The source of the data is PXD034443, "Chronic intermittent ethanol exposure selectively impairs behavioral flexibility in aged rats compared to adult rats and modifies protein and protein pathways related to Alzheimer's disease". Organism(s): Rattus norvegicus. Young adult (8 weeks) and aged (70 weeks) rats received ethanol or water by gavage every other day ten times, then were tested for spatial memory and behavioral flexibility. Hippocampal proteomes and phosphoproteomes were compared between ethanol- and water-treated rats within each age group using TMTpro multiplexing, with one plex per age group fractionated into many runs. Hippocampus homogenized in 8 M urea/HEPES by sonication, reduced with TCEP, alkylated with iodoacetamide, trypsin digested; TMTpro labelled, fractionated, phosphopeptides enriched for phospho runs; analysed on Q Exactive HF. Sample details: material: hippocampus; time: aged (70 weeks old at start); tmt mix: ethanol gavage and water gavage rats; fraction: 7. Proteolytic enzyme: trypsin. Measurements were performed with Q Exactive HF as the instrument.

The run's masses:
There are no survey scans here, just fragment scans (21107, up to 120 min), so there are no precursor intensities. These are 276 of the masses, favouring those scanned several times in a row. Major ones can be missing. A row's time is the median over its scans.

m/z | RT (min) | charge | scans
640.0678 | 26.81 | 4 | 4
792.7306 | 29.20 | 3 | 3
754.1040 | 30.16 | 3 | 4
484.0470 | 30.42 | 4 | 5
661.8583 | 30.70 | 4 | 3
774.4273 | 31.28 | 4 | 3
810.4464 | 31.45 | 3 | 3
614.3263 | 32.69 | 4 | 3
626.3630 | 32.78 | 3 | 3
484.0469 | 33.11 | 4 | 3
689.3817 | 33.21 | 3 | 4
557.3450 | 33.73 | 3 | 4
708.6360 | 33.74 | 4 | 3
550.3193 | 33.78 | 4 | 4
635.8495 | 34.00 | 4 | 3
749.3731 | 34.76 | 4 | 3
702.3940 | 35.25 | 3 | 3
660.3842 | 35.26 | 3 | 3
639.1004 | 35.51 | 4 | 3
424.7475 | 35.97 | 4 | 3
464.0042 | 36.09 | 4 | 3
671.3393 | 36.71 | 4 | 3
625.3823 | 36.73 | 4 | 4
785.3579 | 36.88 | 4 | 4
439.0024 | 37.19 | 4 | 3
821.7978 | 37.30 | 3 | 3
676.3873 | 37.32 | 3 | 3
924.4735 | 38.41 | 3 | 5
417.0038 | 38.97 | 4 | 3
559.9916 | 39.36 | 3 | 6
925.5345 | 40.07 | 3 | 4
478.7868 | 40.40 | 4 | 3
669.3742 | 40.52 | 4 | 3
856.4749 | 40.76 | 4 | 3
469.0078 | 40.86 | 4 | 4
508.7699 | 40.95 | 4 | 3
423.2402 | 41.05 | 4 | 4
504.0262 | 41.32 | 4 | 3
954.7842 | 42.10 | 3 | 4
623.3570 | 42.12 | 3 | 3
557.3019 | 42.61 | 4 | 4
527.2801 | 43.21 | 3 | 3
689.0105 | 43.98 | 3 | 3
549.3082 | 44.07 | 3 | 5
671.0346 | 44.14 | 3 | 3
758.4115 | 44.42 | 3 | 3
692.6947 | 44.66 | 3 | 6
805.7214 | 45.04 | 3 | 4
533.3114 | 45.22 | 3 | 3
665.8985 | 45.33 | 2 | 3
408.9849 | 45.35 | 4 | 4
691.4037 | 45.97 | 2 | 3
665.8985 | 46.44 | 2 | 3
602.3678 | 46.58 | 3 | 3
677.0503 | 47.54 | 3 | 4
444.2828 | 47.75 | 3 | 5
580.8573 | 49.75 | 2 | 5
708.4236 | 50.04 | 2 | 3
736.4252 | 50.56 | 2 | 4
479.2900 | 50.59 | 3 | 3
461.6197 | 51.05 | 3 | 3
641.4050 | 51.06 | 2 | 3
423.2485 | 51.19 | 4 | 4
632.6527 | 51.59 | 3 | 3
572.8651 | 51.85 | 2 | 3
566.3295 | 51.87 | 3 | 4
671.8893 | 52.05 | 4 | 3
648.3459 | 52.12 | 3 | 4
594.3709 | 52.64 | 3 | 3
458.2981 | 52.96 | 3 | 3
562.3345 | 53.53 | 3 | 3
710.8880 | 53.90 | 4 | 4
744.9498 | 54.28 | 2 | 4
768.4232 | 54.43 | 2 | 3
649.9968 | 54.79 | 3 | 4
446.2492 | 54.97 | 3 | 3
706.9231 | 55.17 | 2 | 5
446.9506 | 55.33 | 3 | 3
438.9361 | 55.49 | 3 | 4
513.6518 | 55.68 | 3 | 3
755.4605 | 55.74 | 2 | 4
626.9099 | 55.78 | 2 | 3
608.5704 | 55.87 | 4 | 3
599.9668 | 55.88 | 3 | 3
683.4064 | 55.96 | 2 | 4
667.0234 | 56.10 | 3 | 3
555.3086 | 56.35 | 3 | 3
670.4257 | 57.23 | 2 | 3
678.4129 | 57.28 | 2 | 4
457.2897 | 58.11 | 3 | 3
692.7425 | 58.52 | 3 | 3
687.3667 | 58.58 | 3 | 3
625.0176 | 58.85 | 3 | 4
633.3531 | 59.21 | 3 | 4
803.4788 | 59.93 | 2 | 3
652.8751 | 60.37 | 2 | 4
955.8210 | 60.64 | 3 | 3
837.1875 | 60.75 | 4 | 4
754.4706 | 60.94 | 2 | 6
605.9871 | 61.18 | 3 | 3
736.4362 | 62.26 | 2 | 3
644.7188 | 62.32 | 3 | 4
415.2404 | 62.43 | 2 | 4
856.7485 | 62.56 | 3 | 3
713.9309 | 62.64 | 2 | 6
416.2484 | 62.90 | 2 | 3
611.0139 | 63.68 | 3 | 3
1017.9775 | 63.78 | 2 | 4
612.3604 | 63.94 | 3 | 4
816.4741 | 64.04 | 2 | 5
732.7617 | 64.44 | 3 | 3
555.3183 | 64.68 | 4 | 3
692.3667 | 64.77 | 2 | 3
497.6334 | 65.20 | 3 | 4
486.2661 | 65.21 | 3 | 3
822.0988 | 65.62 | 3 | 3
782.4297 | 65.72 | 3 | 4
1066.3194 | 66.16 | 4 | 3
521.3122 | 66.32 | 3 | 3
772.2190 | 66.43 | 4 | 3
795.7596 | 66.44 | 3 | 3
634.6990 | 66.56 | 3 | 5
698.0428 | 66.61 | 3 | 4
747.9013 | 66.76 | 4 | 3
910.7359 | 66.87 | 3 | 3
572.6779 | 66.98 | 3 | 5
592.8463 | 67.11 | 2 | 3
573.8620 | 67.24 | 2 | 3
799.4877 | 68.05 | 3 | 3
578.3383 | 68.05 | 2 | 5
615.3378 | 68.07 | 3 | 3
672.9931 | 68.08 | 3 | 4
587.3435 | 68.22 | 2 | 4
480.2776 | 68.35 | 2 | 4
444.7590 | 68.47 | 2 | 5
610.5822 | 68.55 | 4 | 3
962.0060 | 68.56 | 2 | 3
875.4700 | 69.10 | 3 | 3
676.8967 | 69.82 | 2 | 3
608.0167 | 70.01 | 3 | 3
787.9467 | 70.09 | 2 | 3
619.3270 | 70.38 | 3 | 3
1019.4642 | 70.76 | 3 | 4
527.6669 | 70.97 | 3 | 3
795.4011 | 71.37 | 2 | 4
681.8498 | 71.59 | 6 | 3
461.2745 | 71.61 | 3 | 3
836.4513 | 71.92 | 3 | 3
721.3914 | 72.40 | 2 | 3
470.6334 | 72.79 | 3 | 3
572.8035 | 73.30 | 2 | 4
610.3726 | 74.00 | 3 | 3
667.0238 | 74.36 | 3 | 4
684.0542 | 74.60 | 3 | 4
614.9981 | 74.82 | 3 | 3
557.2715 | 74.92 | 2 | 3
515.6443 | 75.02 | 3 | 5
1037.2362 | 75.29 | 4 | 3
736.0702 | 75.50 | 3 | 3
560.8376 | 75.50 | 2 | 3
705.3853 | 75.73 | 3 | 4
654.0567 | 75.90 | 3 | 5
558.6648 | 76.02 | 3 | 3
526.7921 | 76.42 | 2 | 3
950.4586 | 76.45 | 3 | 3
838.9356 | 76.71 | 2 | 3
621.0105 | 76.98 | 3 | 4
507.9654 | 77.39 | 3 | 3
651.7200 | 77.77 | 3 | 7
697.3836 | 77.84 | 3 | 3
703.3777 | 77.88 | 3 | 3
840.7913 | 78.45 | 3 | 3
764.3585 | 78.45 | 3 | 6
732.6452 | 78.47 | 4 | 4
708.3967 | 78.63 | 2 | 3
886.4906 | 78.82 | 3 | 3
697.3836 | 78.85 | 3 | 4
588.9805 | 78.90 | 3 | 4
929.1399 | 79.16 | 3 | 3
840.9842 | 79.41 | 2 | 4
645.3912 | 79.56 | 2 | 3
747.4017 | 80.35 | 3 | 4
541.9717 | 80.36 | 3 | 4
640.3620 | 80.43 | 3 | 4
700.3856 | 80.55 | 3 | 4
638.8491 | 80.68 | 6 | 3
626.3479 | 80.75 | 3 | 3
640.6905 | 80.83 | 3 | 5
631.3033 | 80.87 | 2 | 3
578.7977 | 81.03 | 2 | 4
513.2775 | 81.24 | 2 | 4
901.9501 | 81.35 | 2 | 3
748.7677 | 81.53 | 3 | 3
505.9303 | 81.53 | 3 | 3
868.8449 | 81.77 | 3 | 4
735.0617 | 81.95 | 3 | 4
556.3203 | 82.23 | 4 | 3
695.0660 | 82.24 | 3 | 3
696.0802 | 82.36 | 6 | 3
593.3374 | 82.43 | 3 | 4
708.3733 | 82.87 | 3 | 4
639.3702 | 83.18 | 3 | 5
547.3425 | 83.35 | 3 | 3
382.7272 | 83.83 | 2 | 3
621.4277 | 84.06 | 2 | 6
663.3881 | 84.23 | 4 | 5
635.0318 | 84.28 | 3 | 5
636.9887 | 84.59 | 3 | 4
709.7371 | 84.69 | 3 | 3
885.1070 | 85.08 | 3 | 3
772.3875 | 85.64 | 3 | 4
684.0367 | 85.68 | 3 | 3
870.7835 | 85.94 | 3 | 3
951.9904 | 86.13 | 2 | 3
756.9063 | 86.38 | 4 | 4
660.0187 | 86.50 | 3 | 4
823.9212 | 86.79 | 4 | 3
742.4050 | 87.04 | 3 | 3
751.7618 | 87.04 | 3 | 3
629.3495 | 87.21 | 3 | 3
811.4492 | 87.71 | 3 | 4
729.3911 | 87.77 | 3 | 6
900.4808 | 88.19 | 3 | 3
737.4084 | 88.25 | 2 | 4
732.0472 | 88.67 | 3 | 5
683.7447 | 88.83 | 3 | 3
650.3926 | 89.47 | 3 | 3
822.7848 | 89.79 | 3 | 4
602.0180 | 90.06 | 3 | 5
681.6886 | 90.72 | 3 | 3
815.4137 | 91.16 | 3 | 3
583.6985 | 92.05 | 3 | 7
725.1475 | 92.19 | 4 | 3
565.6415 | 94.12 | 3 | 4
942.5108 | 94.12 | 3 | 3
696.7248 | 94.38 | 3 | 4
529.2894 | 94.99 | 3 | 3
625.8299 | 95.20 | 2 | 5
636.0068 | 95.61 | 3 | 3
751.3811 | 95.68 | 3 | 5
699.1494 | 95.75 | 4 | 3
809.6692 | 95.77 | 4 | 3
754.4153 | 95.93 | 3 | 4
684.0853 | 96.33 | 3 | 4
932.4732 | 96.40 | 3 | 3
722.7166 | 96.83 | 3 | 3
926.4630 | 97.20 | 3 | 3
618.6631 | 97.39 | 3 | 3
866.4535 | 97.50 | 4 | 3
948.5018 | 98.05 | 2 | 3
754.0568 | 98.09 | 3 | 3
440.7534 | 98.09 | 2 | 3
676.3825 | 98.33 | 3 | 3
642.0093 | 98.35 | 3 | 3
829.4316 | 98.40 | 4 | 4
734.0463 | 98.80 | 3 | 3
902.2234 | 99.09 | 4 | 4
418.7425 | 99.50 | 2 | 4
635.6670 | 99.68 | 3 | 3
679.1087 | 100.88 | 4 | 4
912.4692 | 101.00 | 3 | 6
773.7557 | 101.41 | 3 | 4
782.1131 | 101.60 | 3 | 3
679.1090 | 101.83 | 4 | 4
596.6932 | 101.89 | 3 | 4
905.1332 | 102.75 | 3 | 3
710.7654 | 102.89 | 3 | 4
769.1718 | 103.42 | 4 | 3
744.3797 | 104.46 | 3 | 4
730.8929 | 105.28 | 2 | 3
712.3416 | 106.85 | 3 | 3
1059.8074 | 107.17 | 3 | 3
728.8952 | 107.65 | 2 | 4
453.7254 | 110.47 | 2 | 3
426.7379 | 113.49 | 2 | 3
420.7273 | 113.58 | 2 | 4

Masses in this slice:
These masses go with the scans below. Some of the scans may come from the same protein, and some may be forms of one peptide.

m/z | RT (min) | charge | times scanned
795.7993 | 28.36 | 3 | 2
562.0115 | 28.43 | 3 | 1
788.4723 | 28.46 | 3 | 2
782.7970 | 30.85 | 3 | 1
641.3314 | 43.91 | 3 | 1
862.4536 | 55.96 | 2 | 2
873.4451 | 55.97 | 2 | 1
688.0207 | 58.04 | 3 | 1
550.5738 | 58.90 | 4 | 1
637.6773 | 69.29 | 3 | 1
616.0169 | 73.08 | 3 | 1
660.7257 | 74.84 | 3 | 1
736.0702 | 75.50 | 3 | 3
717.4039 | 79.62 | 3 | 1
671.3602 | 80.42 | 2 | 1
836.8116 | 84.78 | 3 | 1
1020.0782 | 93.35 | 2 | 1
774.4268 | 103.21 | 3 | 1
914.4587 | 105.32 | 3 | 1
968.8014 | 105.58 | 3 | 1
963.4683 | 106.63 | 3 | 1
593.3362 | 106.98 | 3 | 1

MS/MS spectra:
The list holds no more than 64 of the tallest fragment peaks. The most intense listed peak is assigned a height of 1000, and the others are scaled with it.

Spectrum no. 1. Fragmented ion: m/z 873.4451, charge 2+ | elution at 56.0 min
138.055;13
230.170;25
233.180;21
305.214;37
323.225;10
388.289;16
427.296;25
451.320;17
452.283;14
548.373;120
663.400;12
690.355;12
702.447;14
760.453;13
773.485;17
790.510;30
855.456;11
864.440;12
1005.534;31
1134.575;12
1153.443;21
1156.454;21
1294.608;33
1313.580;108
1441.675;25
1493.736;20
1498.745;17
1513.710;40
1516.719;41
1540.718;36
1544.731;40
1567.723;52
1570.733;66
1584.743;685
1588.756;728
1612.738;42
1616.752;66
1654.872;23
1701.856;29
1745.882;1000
Annotated peaks: -
Sequences that fit: unassigned

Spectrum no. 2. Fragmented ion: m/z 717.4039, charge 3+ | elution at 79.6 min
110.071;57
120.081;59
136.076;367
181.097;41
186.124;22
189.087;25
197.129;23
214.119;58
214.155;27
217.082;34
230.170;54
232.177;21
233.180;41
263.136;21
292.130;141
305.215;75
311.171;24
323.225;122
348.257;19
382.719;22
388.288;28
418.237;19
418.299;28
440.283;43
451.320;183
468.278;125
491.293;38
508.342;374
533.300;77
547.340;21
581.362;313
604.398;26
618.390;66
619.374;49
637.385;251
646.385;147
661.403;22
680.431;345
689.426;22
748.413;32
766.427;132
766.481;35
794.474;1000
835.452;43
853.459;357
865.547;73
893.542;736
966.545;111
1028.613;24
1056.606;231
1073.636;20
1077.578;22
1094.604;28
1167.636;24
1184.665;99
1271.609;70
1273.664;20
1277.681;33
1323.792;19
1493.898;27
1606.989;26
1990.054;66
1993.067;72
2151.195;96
Annotated peaks:
mz,ion
451.320,y1
508.342,y2
637.385,y3
766.427,y4
853.459,y5
966.545,y6
1094.604,y7
468.278,b1
581.362,b2
680.431,b3
794.474,b4
893.542,b5
1056.606,b6
1184.665,b7
619.374,y3-H2O
748.413,y4-H2O
835.452,y5-H2O
1077.578,y7-NH3
1167.636,b7-NH3
440.283,a1
766.481,a4
865.547,a5
1028.613,a6
186.124,int. VN-CO
189.087,int. SE-CO
214.119,int. VN
217.082,int. SE
292.130,int. YQ
136.076,immonium Y
305.215,tag ion
Sequences that fit:
* [TMTpro]-YIVNVYQISEEGK[TMTpro] (0.99)
Protein: Fibronectin (Fn1, P04937)

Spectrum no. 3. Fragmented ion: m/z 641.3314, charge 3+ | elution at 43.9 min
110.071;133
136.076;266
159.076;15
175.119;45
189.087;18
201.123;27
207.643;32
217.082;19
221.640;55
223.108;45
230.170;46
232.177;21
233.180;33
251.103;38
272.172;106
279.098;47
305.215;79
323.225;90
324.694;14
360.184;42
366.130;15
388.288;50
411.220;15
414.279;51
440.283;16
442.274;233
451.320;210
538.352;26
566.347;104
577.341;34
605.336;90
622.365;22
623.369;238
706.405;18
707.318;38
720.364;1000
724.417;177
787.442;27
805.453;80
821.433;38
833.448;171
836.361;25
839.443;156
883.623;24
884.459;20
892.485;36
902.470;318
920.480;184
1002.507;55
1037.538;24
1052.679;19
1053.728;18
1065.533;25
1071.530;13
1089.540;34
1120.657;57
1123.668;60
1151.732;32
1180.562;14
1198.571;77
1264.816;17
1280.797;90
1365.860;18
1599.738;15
Annotated peaks:
mz,ion
451.320,y1
566.347,y2
623.369,y3
724.417,y4
839.443,y5
1002.507,y6
1089.540,y7
442.274,b1
221.640,b1++
605.336,b2
720.364,b3
833.448,b4
920.480,b5
1198.571,b7
706.405,y4-H2O
821.433,y5-H2O
411.220,y5-H2O++
1071.530,y7-H2O
902.470,b5-H2O
1065.533,b6-H2O
1180.562,b7-H2O
414.279,a1
577.341,a2
805.453,a4
892.485,a5
159.076,int. TG
189.087,int. DT-CO
201.123,int. LS
217.082,int. DT
223.108,int. SY-CO
251.103,int. SY
279.098,int. YD
366.130,int. SYD
110.071,immonium H
136.076,immonium Y
305.215,tag ion
Sequences that fit:
* [TMTpro]-HYDLSYDTGDK[TMTpro] (0.99)
Protein: Glutamate decarboxylase 2 (Gad2, Q05683)

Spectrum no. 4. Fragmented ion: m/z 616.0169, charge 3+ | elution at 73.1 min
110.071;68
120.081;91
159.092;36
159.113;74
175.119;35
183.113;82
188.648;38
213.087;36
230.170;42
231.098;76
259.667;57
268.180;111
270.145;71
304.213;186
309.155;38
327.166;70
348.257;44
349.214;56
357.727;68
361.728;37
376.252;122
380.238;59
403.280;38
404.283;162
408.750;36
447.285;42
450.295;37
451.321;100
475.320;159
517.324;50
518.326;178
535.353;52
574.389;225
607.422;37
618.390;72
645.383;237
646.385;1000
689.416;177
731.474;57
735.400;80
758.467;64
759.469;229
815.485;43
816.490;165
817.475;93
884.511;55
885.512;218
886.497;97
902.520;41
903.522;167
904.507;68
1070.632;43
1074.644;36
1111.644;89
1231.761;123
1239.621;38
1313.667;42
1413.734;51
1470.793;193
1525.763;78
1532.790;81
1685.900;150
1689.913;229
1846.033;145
Annotated peaks:
mz,ion
451.321,y1
607.422,y2
304.213,y2++
361.728,y3++
1111.644,y6
1470.793,y9
376.252,b1
735.400,b4
1239.621,b8
348.257,a1
1846.033,precursor
120.081,immonium F
Sequences that fit:
* [TMTpro]-APFDLFEN[Deamidated]RK[TMTpro] (0.98)
Protein: Heat shock protein HSP 90-alpha (Hsp90aa1, P82995)

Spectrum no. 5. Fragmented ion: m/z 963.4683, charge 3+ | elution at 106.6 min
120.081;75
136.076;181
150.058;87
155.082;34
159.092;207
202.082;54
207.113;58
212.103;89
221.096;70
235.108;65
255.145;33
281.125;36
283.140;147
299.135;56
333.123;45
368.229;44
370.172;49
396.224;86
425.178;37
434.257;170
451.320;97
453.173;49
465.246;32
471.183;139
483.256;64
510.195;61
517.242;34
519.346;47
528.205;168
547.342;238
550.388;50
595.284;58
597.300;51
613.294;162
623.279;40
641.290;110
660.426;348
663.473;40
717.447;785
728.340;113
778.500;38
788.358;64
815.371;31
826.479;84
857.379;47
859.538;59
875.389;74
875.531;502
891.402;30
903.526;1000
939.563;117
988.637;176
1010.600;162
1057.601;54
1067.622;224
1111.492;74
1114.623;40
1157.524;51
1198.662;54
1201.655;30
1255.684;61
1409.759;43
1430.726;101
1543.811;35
Annotated peaks:
mz,ion
150.058,y1
221.096,y2
1111.492,y11
434.257,b1
547.342,b2
660.426,b3
717.447,b4
903.526,b5
1057.601,b7
1114.623,b8
1201.655,b9
1430.726,b12
1543.811,b13
519.346,a2
875.531,a5
155.082,int. PG
202.082,int. SN
207.113,int. FS-CO
212.103,int. PGG
235.108,int. FS
283.140,int. PGGA
299.135,int. PGGS
333.123,int. SNM
396.224,int. PGGAI
471.183,int. PGGSGD
483.256,int. PGGAIS
120.081,immonium F
136.076,immonium Y
159.092,immonium W
Sequences that fit:
* [TMTpro]-EIIGWPGGSGDGIFSPGGAISNMYAM (0.99)
Protein: Glutamate decarboxylase 2 (Gad2, Q05683)

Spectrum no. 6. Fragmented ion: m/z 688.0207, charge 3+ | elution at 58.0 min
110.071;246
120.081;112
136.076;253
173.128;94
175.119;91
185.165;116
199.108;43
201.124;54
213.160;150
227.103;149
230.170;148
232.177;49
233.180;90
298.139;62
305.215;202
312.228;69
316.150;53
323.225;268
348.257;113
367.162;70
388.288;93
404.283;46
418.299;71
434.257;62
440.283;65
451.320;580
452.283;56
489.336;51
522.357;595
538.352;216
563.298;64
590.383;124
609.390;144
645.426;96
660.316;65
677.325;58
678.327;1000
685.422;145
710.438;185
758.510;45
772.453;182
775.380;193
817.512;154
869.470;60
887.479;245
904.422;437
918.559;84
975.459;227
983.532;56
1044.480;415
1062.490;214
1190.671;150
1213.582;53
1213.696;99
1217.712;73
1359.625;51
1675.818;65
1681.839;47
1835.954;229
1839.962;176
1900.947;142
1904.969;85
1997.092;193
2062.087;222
Annotated peaks:
mz,ion
451.320,y1
522.357,y2
685.422,y3
772.453,y4
887.479,y5
434.257,b1
563.298,b2
678.327,b3
775.380,b4
904.422,b5
975.459,b6
1062.490,b7
869.470,y5-H2O
983.532,y6-NH3
660.316,b3-H2O
1044.480,b7-H2O
1359.625,b10-H2O
173.128,int. SI-CO
199.108,int. PE-CO
201.124,int. SI
227.103,int. PE
298.139,int. PEA
316.150,int. SID
136.076,immonium Y
305.215,tag ion
Sequences that fit:
* [TMTpro]-EEDPEASIDSYAK[TMTpro] (0.99)
Protein: Carnitine O-palmitoyltransferase 1, liver isoform (Cpt1a, P32198)

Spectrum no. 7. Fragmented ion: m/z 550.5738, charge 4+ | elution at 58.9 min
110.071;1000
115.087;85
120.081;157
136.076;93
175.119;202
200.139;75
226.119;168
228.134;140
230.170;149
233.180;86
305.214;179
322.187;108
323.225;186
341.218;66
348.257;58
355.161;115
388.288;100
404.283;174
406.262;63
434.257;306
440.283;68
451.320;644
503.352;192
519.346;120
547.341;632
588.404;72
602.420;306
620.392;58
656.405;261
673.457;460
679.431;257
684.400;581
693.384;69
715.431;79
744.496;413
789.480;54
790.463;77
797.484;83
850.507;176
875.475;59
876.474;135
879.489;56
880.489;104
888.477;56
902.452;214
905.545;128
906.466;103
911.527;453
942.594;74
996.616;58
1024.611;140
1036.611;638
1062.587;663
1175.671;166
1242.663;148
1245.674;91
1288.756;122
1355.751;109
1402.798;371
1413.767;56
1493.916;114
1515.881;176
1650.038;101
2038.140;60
Annotated peaks:
mz,ion
175.119,y1
850.507,y4
1062.587,y6
1175.671,y7
1288.756,y8
1402.798,y9
1515.881,y10
434.257,b1
547.341,b2
684.400,b3
797.484,b4
911.527,b5
1024.611,b6
693.384,y9-NH3++
406.262,a1
519.346,a2
656.405,a3
996.616,a6
200.139,int. IN-CO
228.134,int. IN
341.218,int. INL
888.477,int. PN[Deamidated]K[TMTpro]QD
110.071,immonium H
305.214,tag ion
Sequences that fit:
* [TMTpro]-ELHINLIPN[Deamidated]K[TMTpro]QDR (0.95)
Protein: Heat shock protein HSP 90-alpha (Hsp90aa1, P82995)

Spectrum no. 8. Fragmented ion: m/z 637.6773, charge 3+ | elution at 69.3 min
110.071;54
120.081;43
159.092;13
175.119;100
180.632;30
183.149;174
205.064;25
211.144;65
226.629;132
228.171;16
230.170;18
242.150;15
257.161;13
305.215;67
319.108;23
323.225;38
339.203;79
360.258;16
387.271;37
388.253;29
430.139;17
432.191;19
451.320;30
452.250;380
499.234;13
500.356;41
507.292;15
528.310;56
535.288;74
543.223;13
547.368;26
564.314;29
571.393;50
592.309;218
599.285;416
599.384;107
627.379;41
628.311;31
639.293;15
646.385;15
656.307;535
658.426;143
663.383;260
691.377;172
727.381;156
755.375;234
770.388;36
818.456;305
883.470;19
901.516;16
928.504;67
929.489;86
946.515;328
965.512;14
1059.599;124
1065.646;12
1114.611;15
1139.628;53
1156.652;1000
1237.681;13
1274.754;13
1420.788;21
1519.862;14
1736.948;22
Annotated peaks:
mz,ion
175.119,y1
387.271,y3
500.356,y4
571.393,y5
658.426,y6
818.456,y7
946.515,y8
1059.599,y9
1156.652,y10
452.250,b1
599.285,b2
656.307,b3
755.375,b4
965.512,b6
257.161,y2-NH3
928.504,y8-H2O
929.489,y8-NH3
1139.628,y10-NH3
535.288,b2-CH4SO
592.309,b3-CH4SO
691.377,b4-CH4SO
901.516,b6-CH4SO
628.311,a3
727.381,a4
183.149,int. PL-CO
205.064,int. M[Oxidation]G
211.144,int. PL
242.150,int. LQ
319.108,int. C[Carbamidomethyl]SA
339.203,int. PLQ
432.191,int. C[Carbamidomethyl]SAL
499.234,int. PLQC[Carbamidomethyl]
305.215,tag ion
Sequences that fit:
* [TMTpro]-M[Oxidation]M[Oxidation]GVPLQC[Carbamidomethyl]SALLVR (0.99)
Protein: Glutamate decarboxylase 2 (Gad2, Q05683)

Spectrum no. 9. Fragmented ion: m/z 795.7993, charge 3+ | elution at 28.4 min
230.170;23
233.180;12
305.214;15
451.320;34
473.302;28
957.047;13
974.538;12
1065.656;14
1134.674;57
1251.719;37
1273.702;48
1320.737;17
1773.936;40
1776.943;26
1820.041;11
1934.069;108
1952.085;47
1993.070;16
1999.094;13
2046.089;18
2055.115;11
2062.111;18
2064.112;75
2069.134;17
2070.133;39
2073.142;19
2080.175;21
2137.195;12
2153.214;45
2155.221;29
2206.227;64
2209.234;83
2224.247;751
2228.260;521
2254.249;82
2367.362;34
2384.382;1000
Annotated peaks: -
Sequences that fit: not identified

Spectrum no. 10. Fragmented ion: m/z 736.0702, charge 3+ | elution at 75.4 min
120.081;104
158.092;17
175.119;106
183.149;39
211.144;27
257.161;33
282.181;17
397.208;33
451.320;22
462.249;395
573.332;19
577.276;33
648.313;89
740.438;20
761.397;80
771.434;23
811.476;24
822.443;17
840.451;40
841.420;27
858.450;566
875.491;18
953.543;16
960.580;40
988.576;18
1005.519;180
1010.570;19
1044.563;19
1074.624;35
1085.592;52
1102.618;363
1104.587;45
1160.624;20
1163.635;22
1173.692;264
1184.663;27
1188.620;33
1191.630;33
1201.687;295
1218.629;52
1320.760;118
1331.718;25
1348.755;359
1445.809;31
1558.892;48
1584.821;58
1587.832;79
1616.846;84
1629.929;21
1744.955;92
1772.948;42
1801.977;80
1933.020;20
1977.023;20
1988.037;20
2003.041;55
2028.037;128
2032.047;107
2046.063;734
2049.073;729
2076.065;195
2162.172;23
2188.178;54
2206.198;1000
Annotated peaks:
mz,ion
175.119,y1
462.249,y4
577.276,y5
648.313,y6
761.397,y7
858.450,y8
1005.519,y9
1104.587,y10
1218.629,y11
1331.718,y12
1616.846,y15
1772.948,y16
875.491,b5
988.576,b6
1102.618,b7
1201.687,b8
1348.755,b9
1445.809,b10
1558.892,b11
1629.929,b12
1744.955,b13
1801.977,b14
1933.020,b15
158.092,y1-NH3
257.161,y2-NH3
841.420,y8-NH3
573.332,b2-NH3
771.434,b4-NH3
1085.592,b7-NH3
1184.663,b8-NH3
960.580,a6
1074.624,a7
1173.692,a8
1320.760,a9
2206.198,precursor
183.149,int. PL-CO
211.144,int. PL
282.181,int. PLA
397.208,int. PLAD
120.081,immonium F
Sequences that fit:
* [TMTpro]-ERPTSLNVFPLADGMVR (0.99)
Protein: C-Jun-amino-terminal kinase-interacting protein 3 (Mapk8ip3, E9PSK7)

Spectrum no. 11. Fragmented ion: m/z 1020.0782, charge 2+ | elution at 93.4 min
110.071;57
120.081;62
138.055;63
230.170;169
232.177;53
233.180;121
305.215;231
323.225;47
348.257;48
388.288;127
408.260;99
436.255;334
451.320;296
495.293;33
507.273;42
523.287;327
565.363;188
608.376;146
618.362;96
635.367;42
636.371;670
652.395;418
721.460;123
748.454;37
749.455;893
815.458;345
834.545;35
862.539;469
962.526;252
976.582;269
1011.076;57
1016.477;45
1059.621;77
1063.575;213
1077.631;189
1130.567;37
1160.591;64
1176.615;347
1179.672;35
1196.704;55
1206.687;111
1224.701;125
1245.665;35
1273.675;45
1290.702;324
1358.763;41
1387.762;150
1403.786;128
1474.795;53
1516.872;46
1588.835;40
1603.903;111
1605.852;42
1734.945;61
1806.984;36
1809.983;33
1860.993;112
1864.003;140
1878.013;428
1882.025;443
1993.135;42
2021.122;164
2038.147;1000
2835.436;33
Annotated peaks:
mz,ion
451.320,y1
565.363,y2
652.395,y3
815.458,y4
962.526,y5
1063.575,y6
1290.702,y8
1403.786,y9
1516.872,y10
1603.903,y11
436.255,b1
523.287,b2
636.371,b3
749.455,b4
862.539,b5
976.582,b6
1077.631,b7
1224.701,b8
1387.762,b9
1474.795,b10
1588.835,b11
635.367,y3-NH3
1160.591,y7-NH3
1273.675,y8-NH3
618.362,b3-H2O
1059.621,b7-H2O
1206.687,b8-H2O
408.260,a1
495.293,a2
608.376,a3
721.460,a4
834.545,a5
1196.704,a8
1011.076,precursor-H2O++
120.081,immonium F
305.215,tag ion
Sequences that fit:
* [TMTpro]-MSLIINTFYSNK[TMTpro] (0.99)
Protein: Heat shock protein HSP 90-alpha (Hsp90aa1, P82995) (or a close relative)

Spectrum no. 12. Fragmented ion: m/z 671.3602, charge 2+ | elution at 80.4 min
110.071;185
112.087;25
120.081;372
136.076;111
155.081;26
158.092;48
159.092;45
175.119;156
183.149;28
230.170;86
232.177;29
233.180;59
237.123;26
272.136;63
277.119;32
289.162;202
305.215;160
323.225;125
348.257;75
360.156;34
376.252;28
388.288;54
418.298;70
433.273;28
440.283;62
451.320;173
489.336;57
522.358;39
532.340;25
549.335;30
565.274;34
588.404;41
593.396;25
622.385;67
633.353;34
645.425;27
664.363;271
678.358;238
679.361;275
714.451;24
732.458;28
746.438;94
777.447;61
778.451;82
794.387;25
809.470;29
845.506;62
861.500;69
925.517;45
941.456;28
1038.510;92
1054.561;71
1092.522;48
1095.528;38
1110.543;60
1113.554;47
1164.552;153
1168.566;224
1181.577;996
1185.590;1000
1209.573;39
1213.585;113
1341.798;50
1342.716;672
Annotated peaks:
mz,ion
175.119,y1
289.162,y2
565.274,y4
678.358,y5
549.335,b2
664.363,b3
777.447,b4
158.092,y1-NH3
272.136,y2-NH3
112.087,immonium R-NH3
120.081,immonium F
305.215,tag ion
Sequences that fit:
* [TMTpro]-PFDLFENR (0.98)
Protein: Heat shock protein HSP 90-alpha (Hsp90aa1, P82995)

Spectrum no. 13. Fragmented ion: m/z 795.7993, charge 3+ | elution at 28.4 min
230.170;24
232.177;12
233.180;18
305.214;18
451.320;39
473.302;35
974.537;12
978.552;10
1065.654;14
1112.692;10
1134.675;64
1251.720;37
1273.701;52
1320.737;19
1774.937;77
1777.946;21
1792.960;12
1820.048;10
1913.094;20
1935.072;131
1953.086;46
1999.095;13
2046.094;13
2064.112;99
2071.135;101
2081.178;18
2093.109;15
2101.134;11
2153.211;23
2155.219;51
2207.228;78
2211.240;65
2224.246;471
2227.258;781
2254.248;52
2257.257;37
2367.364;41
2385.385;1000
Annotated peaks: -
Sequences that fit: no confident match

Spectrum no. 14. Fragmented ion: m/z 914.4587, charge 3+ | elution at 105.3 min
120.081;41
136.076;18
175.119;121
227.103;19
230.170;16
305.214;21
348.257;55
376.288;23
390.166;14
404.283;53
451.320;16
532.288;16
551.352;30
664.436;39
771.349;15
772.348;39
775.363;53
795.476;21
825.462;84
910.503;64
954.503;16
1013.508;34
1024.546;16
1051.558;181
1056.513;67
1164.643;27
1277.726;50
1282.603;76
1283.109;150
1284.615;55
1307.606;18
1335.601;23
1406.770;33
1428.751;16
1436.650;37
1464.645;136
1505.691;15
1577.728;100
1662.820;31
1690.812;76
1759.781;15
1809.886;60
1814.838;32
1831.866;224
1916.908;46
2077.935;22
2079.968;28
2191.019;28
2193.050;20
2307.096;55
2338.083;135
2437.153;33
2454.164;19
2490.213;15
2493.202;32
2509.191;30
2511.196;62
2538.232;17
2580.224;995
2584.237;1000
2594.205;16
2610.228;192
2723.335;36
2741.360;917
Annotated peaks:
mz,ion
175.119,y1
825.462,y6
954.503,y7
1051.558,y8
1164.643,y9
1277.726,y10
1406.770,y11
1831.866,y14
2077.935,y16
2191.019,y17
2338.083,y18
404.283,b1
551.352,b2
664.436,b3
795.476,b4
910.503,b5
1024.546,b6
1335.601,b8
1464.645,b9
1577.728,b10
1690.812,b11
1916.908,b13
2079.968,b14
2193.050,b15
2307.096,b16
2454.164,b17
532.288,y4-NH3
1814.838,y14-NH3
2437.153,b17-NH3
376.288,a1
1307.606,a8
1436.650,a9
1662.820,a11
2741.360,precursor
390.166,int. PEY
120.081,immonium F
136.076,immonium Y
305.214,tag ion
Sequences that fit:
* [TMTpro]-VFIMDNC[Carbamidomethyl]EELIPEYLNFIR plus a sodium ion in place of a proton (+21.982 Da), site not determined (0.90)
Protein: Heat shock protein HSP 90-alpha (Hsp90aa1, P82995)

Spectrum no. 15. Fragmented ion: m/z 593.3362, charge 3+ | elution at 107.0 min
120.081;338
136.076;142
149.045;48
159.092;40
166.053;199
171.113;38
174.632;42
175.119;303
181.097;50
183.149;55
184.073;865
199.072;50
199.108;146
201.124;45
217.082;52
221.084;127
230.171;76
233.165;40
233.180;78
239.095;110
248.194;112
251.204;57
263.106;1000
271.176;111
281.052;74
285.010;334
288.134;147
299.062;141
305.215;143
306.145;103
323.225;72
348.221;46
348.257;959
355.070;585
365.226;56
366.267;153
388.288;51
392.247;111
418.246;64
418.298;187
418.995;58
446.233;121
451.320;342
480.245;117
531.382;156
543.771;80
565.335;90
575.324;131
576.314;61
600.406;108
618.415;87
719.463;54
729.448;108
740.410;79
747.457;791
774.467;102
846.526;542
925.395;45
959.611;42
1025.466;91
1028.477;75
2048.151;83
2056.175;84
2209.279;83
Annotated peaks:
mz,ion
166.053,y1
263.106,y2
418.298,b1
531.382,b2
618.415,b3
747.457,b4
846.526,b5
959.611,b6
199.108,y2-CH4SO
600.406,b3-H2O
729.448,b4-H2O
719.463,a4
305.215,tag ion
Sequences that fit:
* [TMTpro]-LISEVIGESLGIPM[Oxidation] (0.99)
Protein: Glycerol-3-phosphate dehydrogenase [NAD(+)], cytoplasmic (Gpd1, O35077)

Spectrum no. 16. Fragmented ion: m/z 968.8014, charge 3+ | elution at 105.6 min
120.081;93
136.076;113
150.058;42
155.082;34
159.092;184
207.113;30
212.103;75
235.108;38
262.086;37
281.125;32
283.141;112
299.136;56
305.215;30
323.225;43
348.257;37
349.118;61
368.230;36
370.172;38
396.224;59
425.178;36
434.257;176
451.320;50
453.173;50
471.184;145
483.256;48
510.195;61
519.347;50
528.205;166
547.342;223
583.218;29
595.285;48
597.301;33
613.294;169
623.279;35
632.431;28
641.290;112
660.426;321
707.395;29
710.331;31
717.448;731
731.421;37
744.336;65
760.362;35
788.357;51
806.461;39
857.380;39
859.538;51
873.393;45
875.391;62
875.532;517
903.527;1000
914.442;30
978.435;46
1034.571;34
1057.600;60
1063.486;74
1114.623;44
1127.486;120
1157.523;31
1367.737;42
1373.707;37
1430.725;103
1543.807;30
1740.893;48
Annotated peaks:
mz,ion
150.058,y1
1127.486,y11
434.257,b1
547.342,b2
660.426,b3
717.448,b4
903.527,b5
1057.600,b7
1114.623,b8
1373.707,b11
1430.725,b12
1543.807,b13
1063.486,y11-CH4SO
519.347,a2
632.431,a3
875.532,a5
155.082,int. PG
207.113,int. FS-CO
212.103,int. PGG
235.108,int. FS
262.086,int. NM[Oxidation]
283.141,int. PGGA
299.136,int. PGGS
349.118,int. SNM[Oxidation]
396.224,int. PGGAI
471.184,int. PGGSGD
483.256,int. PGGAIS
120.081,immonium F
136.076,immonium Y
159.092,immonium W
305.215,tag ion
Sequences that fit:
* [TMTpro]-EIIGWPGGSGDGIFSPGGAISNM[Oxidation]YAM (0.50)
* [TMTpro]-EIIGWPGGSGDGIFSP[Oxidation]GGAISNMYAM (0.40)
The site of the modification is ambiguous.
Protein: Glutamate decarboxylase 2 (Gad2, Q05683)

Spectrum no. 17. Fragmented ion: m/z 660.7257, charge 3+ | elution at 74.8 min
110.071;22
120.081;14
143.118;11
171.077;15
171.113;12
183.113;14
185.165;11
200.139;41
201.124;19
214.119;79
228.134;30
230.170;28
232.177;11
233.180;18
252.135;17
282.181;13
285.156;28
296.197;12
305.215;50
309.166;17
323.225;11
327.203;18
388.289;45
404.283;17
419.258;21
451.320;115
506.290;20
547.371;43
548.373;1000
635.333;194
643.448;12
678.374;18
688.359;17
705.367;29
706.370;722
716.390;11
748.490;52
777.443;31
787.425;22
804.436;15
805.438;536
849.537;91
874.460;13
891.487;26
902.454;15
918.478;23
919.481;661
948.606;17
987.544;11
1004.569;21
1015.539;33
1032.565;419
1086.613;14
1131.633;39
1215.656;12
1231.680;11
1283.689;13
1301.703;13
Annotated peaks:
mz,ion
451.320,y1
548.373,y2
748.490,y4
849.537,y5
948.606,y6
419.258,b1
506.290,b2
635.333,b3
706.370,b4
805.438,b5
919.481,b6
1032.565,b7
1131.633,b8
643.448,y3-H2O
688.359,b4-H2O
787.425,b5-H2O
902.454,b6-NH3
1015.539,b7-NH3
1215.656,b9-NH3
1301.703,b10-H2O
678.374,a4
777.443,a5
891.487,a6
1004.569,a7
143.118,int. AV-CO
171.113,int. AV
183.113,int. VT-H2O
200.139,int. NL-CO
201.124,int. VT
214.119,int. VN
228.134,int. NL
285.156,int. AVN
327.203,int. VNL
305.215,tag ion
Sequences that fit:
* [TMTpro]-NSEAVNLVTSLPK[TMTpro] (0.99)
Protein: Large ribosomal subunit protein bL27m (Mrpl27, A6HI62)

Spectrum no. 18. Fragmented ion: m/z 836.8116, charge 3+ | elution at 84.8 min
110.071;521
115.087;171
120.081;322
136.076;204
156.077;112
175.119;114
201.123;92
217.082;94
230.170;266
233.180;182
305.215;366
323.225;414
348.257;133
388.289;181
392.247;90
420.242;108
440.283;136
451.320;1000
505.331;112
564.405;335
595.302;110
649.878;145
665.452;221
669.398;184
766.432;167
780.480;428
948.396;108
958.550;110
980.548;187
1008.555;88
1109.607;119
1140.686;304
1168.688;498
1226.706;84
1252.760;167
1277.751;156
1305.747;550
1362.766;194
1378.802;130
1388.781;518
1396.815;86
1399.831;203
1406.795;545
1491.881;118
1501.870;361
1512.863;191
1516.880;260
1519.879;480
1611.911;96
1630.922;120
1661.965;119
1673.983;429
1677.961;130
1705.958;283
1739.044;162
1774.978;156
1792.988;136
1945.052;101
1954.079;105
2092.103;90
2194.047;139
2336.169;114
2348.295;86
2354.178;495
Annotated peaks:
mz,ion
451.320,y1
766.432,y4
1008.555,y6
1109.607,y7
1252.760,b5
1399.831,b6
120.081,immonium F
305.215,tag ion
Sequences that fit:
* [TMTpro]-K[TMTpro]C[Carbamidomethyl]LELFTELAEDK[TMTpro] (0.90)
Protein: Heat shock protein HSP 90-alpha (Hsp90aa1, P82995)

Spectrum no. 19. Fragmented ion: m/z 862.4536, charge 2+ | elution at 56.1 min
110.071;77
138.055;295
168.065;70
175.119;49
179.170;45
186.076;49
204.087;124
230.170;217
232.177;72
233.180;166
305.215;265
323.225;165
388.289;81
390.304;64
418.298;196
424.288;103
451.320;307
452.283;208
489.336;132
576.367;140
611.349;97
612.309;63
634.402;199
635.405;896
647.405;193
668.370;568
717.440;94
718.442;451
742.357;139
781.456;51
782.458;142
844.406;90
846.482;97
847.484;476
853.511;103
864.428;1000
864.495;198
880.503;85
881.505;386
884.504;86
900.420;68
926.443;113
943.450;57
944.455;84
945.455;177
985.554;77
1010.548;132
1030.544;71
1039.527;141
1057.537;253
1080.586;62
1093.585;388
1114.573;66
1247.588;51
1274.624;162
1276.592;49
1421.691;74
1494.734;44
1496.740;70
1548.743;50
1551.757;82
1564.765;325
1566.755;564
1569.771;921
Annotated peaks:
mz,ion
451.320,y1
611.349,y2
668.370,y3
781.456,y4
452.283,b1
612.309,b2
943.450,b5
864.495,y5-H2O
424.288,a1
305.215,tag ion
Sequences that fit:
* [TMTpro]-FC[Carbamidomethyl]ETTIGC[Carbamidomethyl]K[TMTpro] (0.90)
Protein: Glycerol-3-phosphate dehydrogenase [NAD(+)], cytoplasmic (Gpd1, O35077)

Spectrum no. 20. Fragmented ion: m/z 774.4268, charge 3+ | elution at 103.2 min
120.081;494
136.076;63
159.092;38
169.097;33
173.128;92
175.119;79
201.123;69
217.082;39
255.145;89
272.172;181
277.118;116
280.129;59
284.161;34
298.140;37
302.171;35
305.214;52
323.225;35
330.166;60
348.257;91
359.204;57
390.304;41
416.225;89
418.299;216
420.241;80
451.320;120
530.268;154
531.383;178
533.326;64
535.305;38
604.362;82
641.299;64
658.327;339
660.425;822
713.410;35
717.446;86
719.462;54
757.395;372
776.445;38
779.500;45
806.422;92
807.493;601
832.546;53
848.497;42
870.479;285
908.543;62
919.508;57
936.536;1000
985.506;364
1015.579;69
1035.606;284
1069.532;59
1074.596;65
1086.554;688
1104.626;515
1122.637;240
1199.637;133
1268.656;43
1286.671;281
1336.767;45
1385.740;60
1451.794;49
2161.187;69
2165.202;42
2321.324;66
Annotated peaks:
mz,ion
175.119,y1
272.172,y2
359.204,y3
416.225,y4
530.268,y5
658.327,y6
757.395,y7
870.479,y8
985.506,y9
1086.554,y10
1199.637,y11
1286.671,y12
1385.740,y13
418.299,b1
531.383,b2
660.425,b3
807.493,b4
936.536,b5
1035.606,b6
1122.637,b7
1336.767,b9
1451.794,b10
255.145,y2-NH3
641.299,y6-NH3
1069.532,y10-NH3
1268.656,y12-H2O
1104.626,b7-H2O
390.304,a1
779.500,a4
908.543,a5
173.128,int. SI-CO
201.123,int. SI
217.082,int. TD
277.118,int. EF
284.161,int. SIT-H2O
302.171,int. SIT
330.166,int. ITD
120.081,immonium F
305.214,tag ion
Sequences that fit:
* [TMTpro]-ILEFEVSITDLVQNGSPR (0.99)
Protein: Protocadherin 1 (Pcdh1, A0A8I5XVV3)

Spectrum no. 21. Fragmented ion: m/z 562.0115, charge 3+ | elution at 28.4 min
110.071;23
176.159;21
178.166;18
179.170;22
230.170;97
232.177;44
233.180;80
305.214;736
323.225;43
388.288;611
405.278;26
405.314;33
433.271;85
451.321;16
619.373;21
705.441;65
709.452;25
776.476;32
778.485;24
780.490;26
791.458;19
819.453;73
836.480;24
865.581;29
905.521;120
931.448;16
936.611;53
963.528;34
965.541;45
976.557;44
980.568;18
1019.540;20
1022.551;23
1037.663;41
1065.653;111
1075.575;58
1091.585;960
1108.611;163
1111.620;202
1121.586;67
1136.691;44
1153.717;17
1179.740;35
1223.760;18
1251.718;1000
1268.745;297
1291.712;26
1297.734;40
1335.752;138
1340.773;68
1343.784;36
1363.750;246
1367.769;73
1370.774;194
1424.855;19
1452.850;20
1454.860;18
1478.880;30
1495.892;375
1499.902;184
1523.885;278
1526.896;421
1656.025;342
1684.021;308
Annotated peaks:
mz,ion
451.321,y1
619.373,y3
819.453,y5
433.271,b1
865.581,b2
936.611,b3
1065.653,b4
1136.691,b5
405.278,a1
1037.663,a4
1684.021,precursor
305.214,tag ion
Sequences that fit:
* [TMTpro]-QK[TMTpro]AEAD[Dehydrated]K[TMTpro] (0.40)
Protein: Heat shock protein HSP 90-alpha (Hsp90aa1, P82995) (or a close relative), if the peptide is right

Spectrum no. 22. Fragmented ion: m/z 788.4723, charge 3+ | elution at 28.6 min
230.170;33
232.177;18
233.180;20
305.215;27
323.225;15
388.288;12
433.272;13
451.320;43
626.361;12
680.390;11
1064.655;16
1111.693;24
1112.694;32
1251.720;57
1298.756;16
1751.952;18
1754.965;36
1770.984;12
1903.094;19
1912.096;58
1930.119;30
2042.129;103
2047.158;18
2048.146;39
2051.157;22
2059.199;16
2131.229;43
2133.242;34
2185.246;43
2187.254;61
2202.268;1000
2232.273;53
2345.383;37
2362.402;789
Annotated peaks:
mz,ion
451.320,y1
680.390,y3
1112.694,y4
1298.756,y6
433.272,b1
1251.720,b6
626.361,b6++
305.215,tag ion
Sequences that fit:
* [TMTpro]-QK[TMTpro]AEADK[TMTpro]NDK[TMTpro] (0.90)
Protein: Heat shock protein HSP 90-alpha (Hsp90aa1, P82995) (or a close relative)

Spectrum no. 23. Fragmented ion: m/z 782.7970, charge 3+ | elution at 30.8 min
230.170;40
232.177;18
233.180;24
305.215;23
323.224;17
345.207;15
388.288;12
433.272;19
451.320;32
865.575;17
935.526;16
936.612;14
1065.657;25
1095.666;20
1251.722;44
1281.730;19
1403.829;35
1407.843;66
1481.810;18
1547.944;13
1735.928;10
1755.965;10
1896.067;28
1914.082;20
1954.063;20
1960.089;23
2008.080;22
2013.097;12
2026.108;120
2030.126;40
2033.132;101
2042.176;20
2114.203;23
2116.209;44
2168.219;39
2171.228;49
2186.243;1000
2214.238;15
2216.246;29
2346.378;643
Annotated peaks:
mz,ion
451.320,y1
1095.666,y4
1281.730,y6
1481.810,y8
433.272,b1
865.575,b2
936.612,b3
1065.657,b4
1251.722,b6
1896.067,b9
2346.378,precursor
305.215,tag ion
Sequences that fit:
* [TMTpro]-QK[TMTpro]AEADK[TMTpro]N[Ammonia-loss]DK[TMTpro] (0.40)
Protein: Heat shock protein HSP 90-alpha (Hsp90aa1, P82995) (or a close relative), if the peptide is right

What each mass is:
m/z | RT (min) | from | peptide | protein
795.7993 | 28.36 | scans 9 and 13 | not assigned | -
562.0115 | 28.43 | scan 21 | [TMTpro]-QK[TMTpro]AEAD[Dehydrated]K[TMTpro] (only a guess) | Hsp90aa1 (or a close relative), if the peptide is right
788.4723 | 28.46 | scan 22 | [TMTpro]-QK[TMTpro]AEADK[TMTpro]NDK[TMTpro] | Hsp90aa1 (or a close relative)
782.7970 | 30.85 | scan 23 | [TMTpro]-QK[TMTpro]AEADK[TMTpro]N[Ammonia-loss]DK[TMTpro] (only a guess) | Hsp90aa1 (or a close relative), if the peptide is right
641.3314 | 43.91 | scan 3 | [TMTpro]-HYDLSYDTGDK[TMTpro] | Gad2
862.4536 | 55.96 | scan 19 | [TMTpro]-FC[Carbamidomethyl]ETTIGC[Carbamidomethyl]K[TMTpro] | Gpd1
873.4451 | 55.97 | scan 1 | not assigned | -
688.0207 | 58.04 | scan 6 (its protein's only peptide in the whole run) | [TMTpro]-EEDPEASIDSYAK[TMTpro] | Cpt1a (rests on one peptide)
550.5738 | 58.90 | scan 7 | [TMTpro]-ELHINLIPN[Deamidated]K[TMTpro]QDR | Hsp90aa1
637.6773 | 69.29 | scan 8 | [TMTpro]-M[Oxidation]M[Oxidation]GVPLQC[Carbamidomethyl]SALLVR | Gad2
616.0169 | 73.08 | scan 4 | [TMTpro]-APFDLFEN[Deamidated]RK[TMTpro] | Hsp90aa1
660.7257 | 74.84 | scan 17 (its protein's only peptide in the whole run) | [TMTpro]-NSEAVNLVTSLPK[TMTpro] | Mrpl27 (rests on one peptide)
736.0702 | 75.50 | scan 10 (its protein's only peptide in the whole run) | [TMTpro]-ERPTSLNVFPLADGMVR | Mapk8ip3 (rests on one peptide)
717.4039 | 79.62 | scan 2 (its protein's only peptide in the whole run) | [TMTpro]-YIVNVYQISEEGK[TMTpro] | Fn1 (rests on one peptide)
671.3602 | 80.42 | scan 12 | [TMTpro]-PFDLFENR | Hsp90aa1
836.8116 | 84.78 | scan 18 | [TMTpro]-K[TMTpro]C[Carbamidomethyl]LELFTELAEDK[TMTpro] | Hsp90aa1
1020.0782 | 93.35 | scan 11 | [TMTpro]-MSLIINTFYSNK[TMTpro] | Hsp90aa1 (or a close relative)
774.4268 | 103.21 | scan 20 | [TMTpro]-ILEFEVSITDLVQNGSPR | Pcdh1
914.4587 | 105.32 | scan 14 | [TMTpro]-VFIMDNC[Carbamidomethyl]EELIPEYLNFIR with a sodium ion in place of a proton (+21.982 Da); the site is not settled | Hsp90aa1
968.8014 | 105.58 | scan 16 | [TMTpro]-EIIGWPGGSGDGIFSPGGAISNM[Oxidation]YAM (site uncertain) | Gad2
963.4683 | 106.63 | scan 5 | [TMTpro]-EIIGWPGGSGDGIFSPGGAISNMYAM | Gad2
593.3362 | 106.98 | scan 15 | [TMTpro]-LISEVIGESLGIPM[Oxidation] | Gpd1

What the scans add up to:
- Scans 3, 5, 8 and 16: 3 peptides of Glutamate decarboxylase 2 (Gad2, Q05683). These scans cover residues 226-251, 397-410 and 432-442 of its 585 residues.
- Scans 4, 7, 11, 12, 14, 18 and 22: 7 peptides of Heat shock protein HSP 90-alpha (Hsp90aa1, P82995). These scans cover residues 30-41, 75-87, 348-357, 369-387, 420-432 and 649-658 of its 733 residues. 2 of the peptides could also come from a close relative. Scans 21 and 23 may belong here too.
- Scans 15 and 19: 2 peptides of Glycerol-3-phosphate dehydrogenase [NAD(+)], cytoplasmic (Gpd1, O35077). These scans cover residues 131-144 and 161-169 of its 349 residues.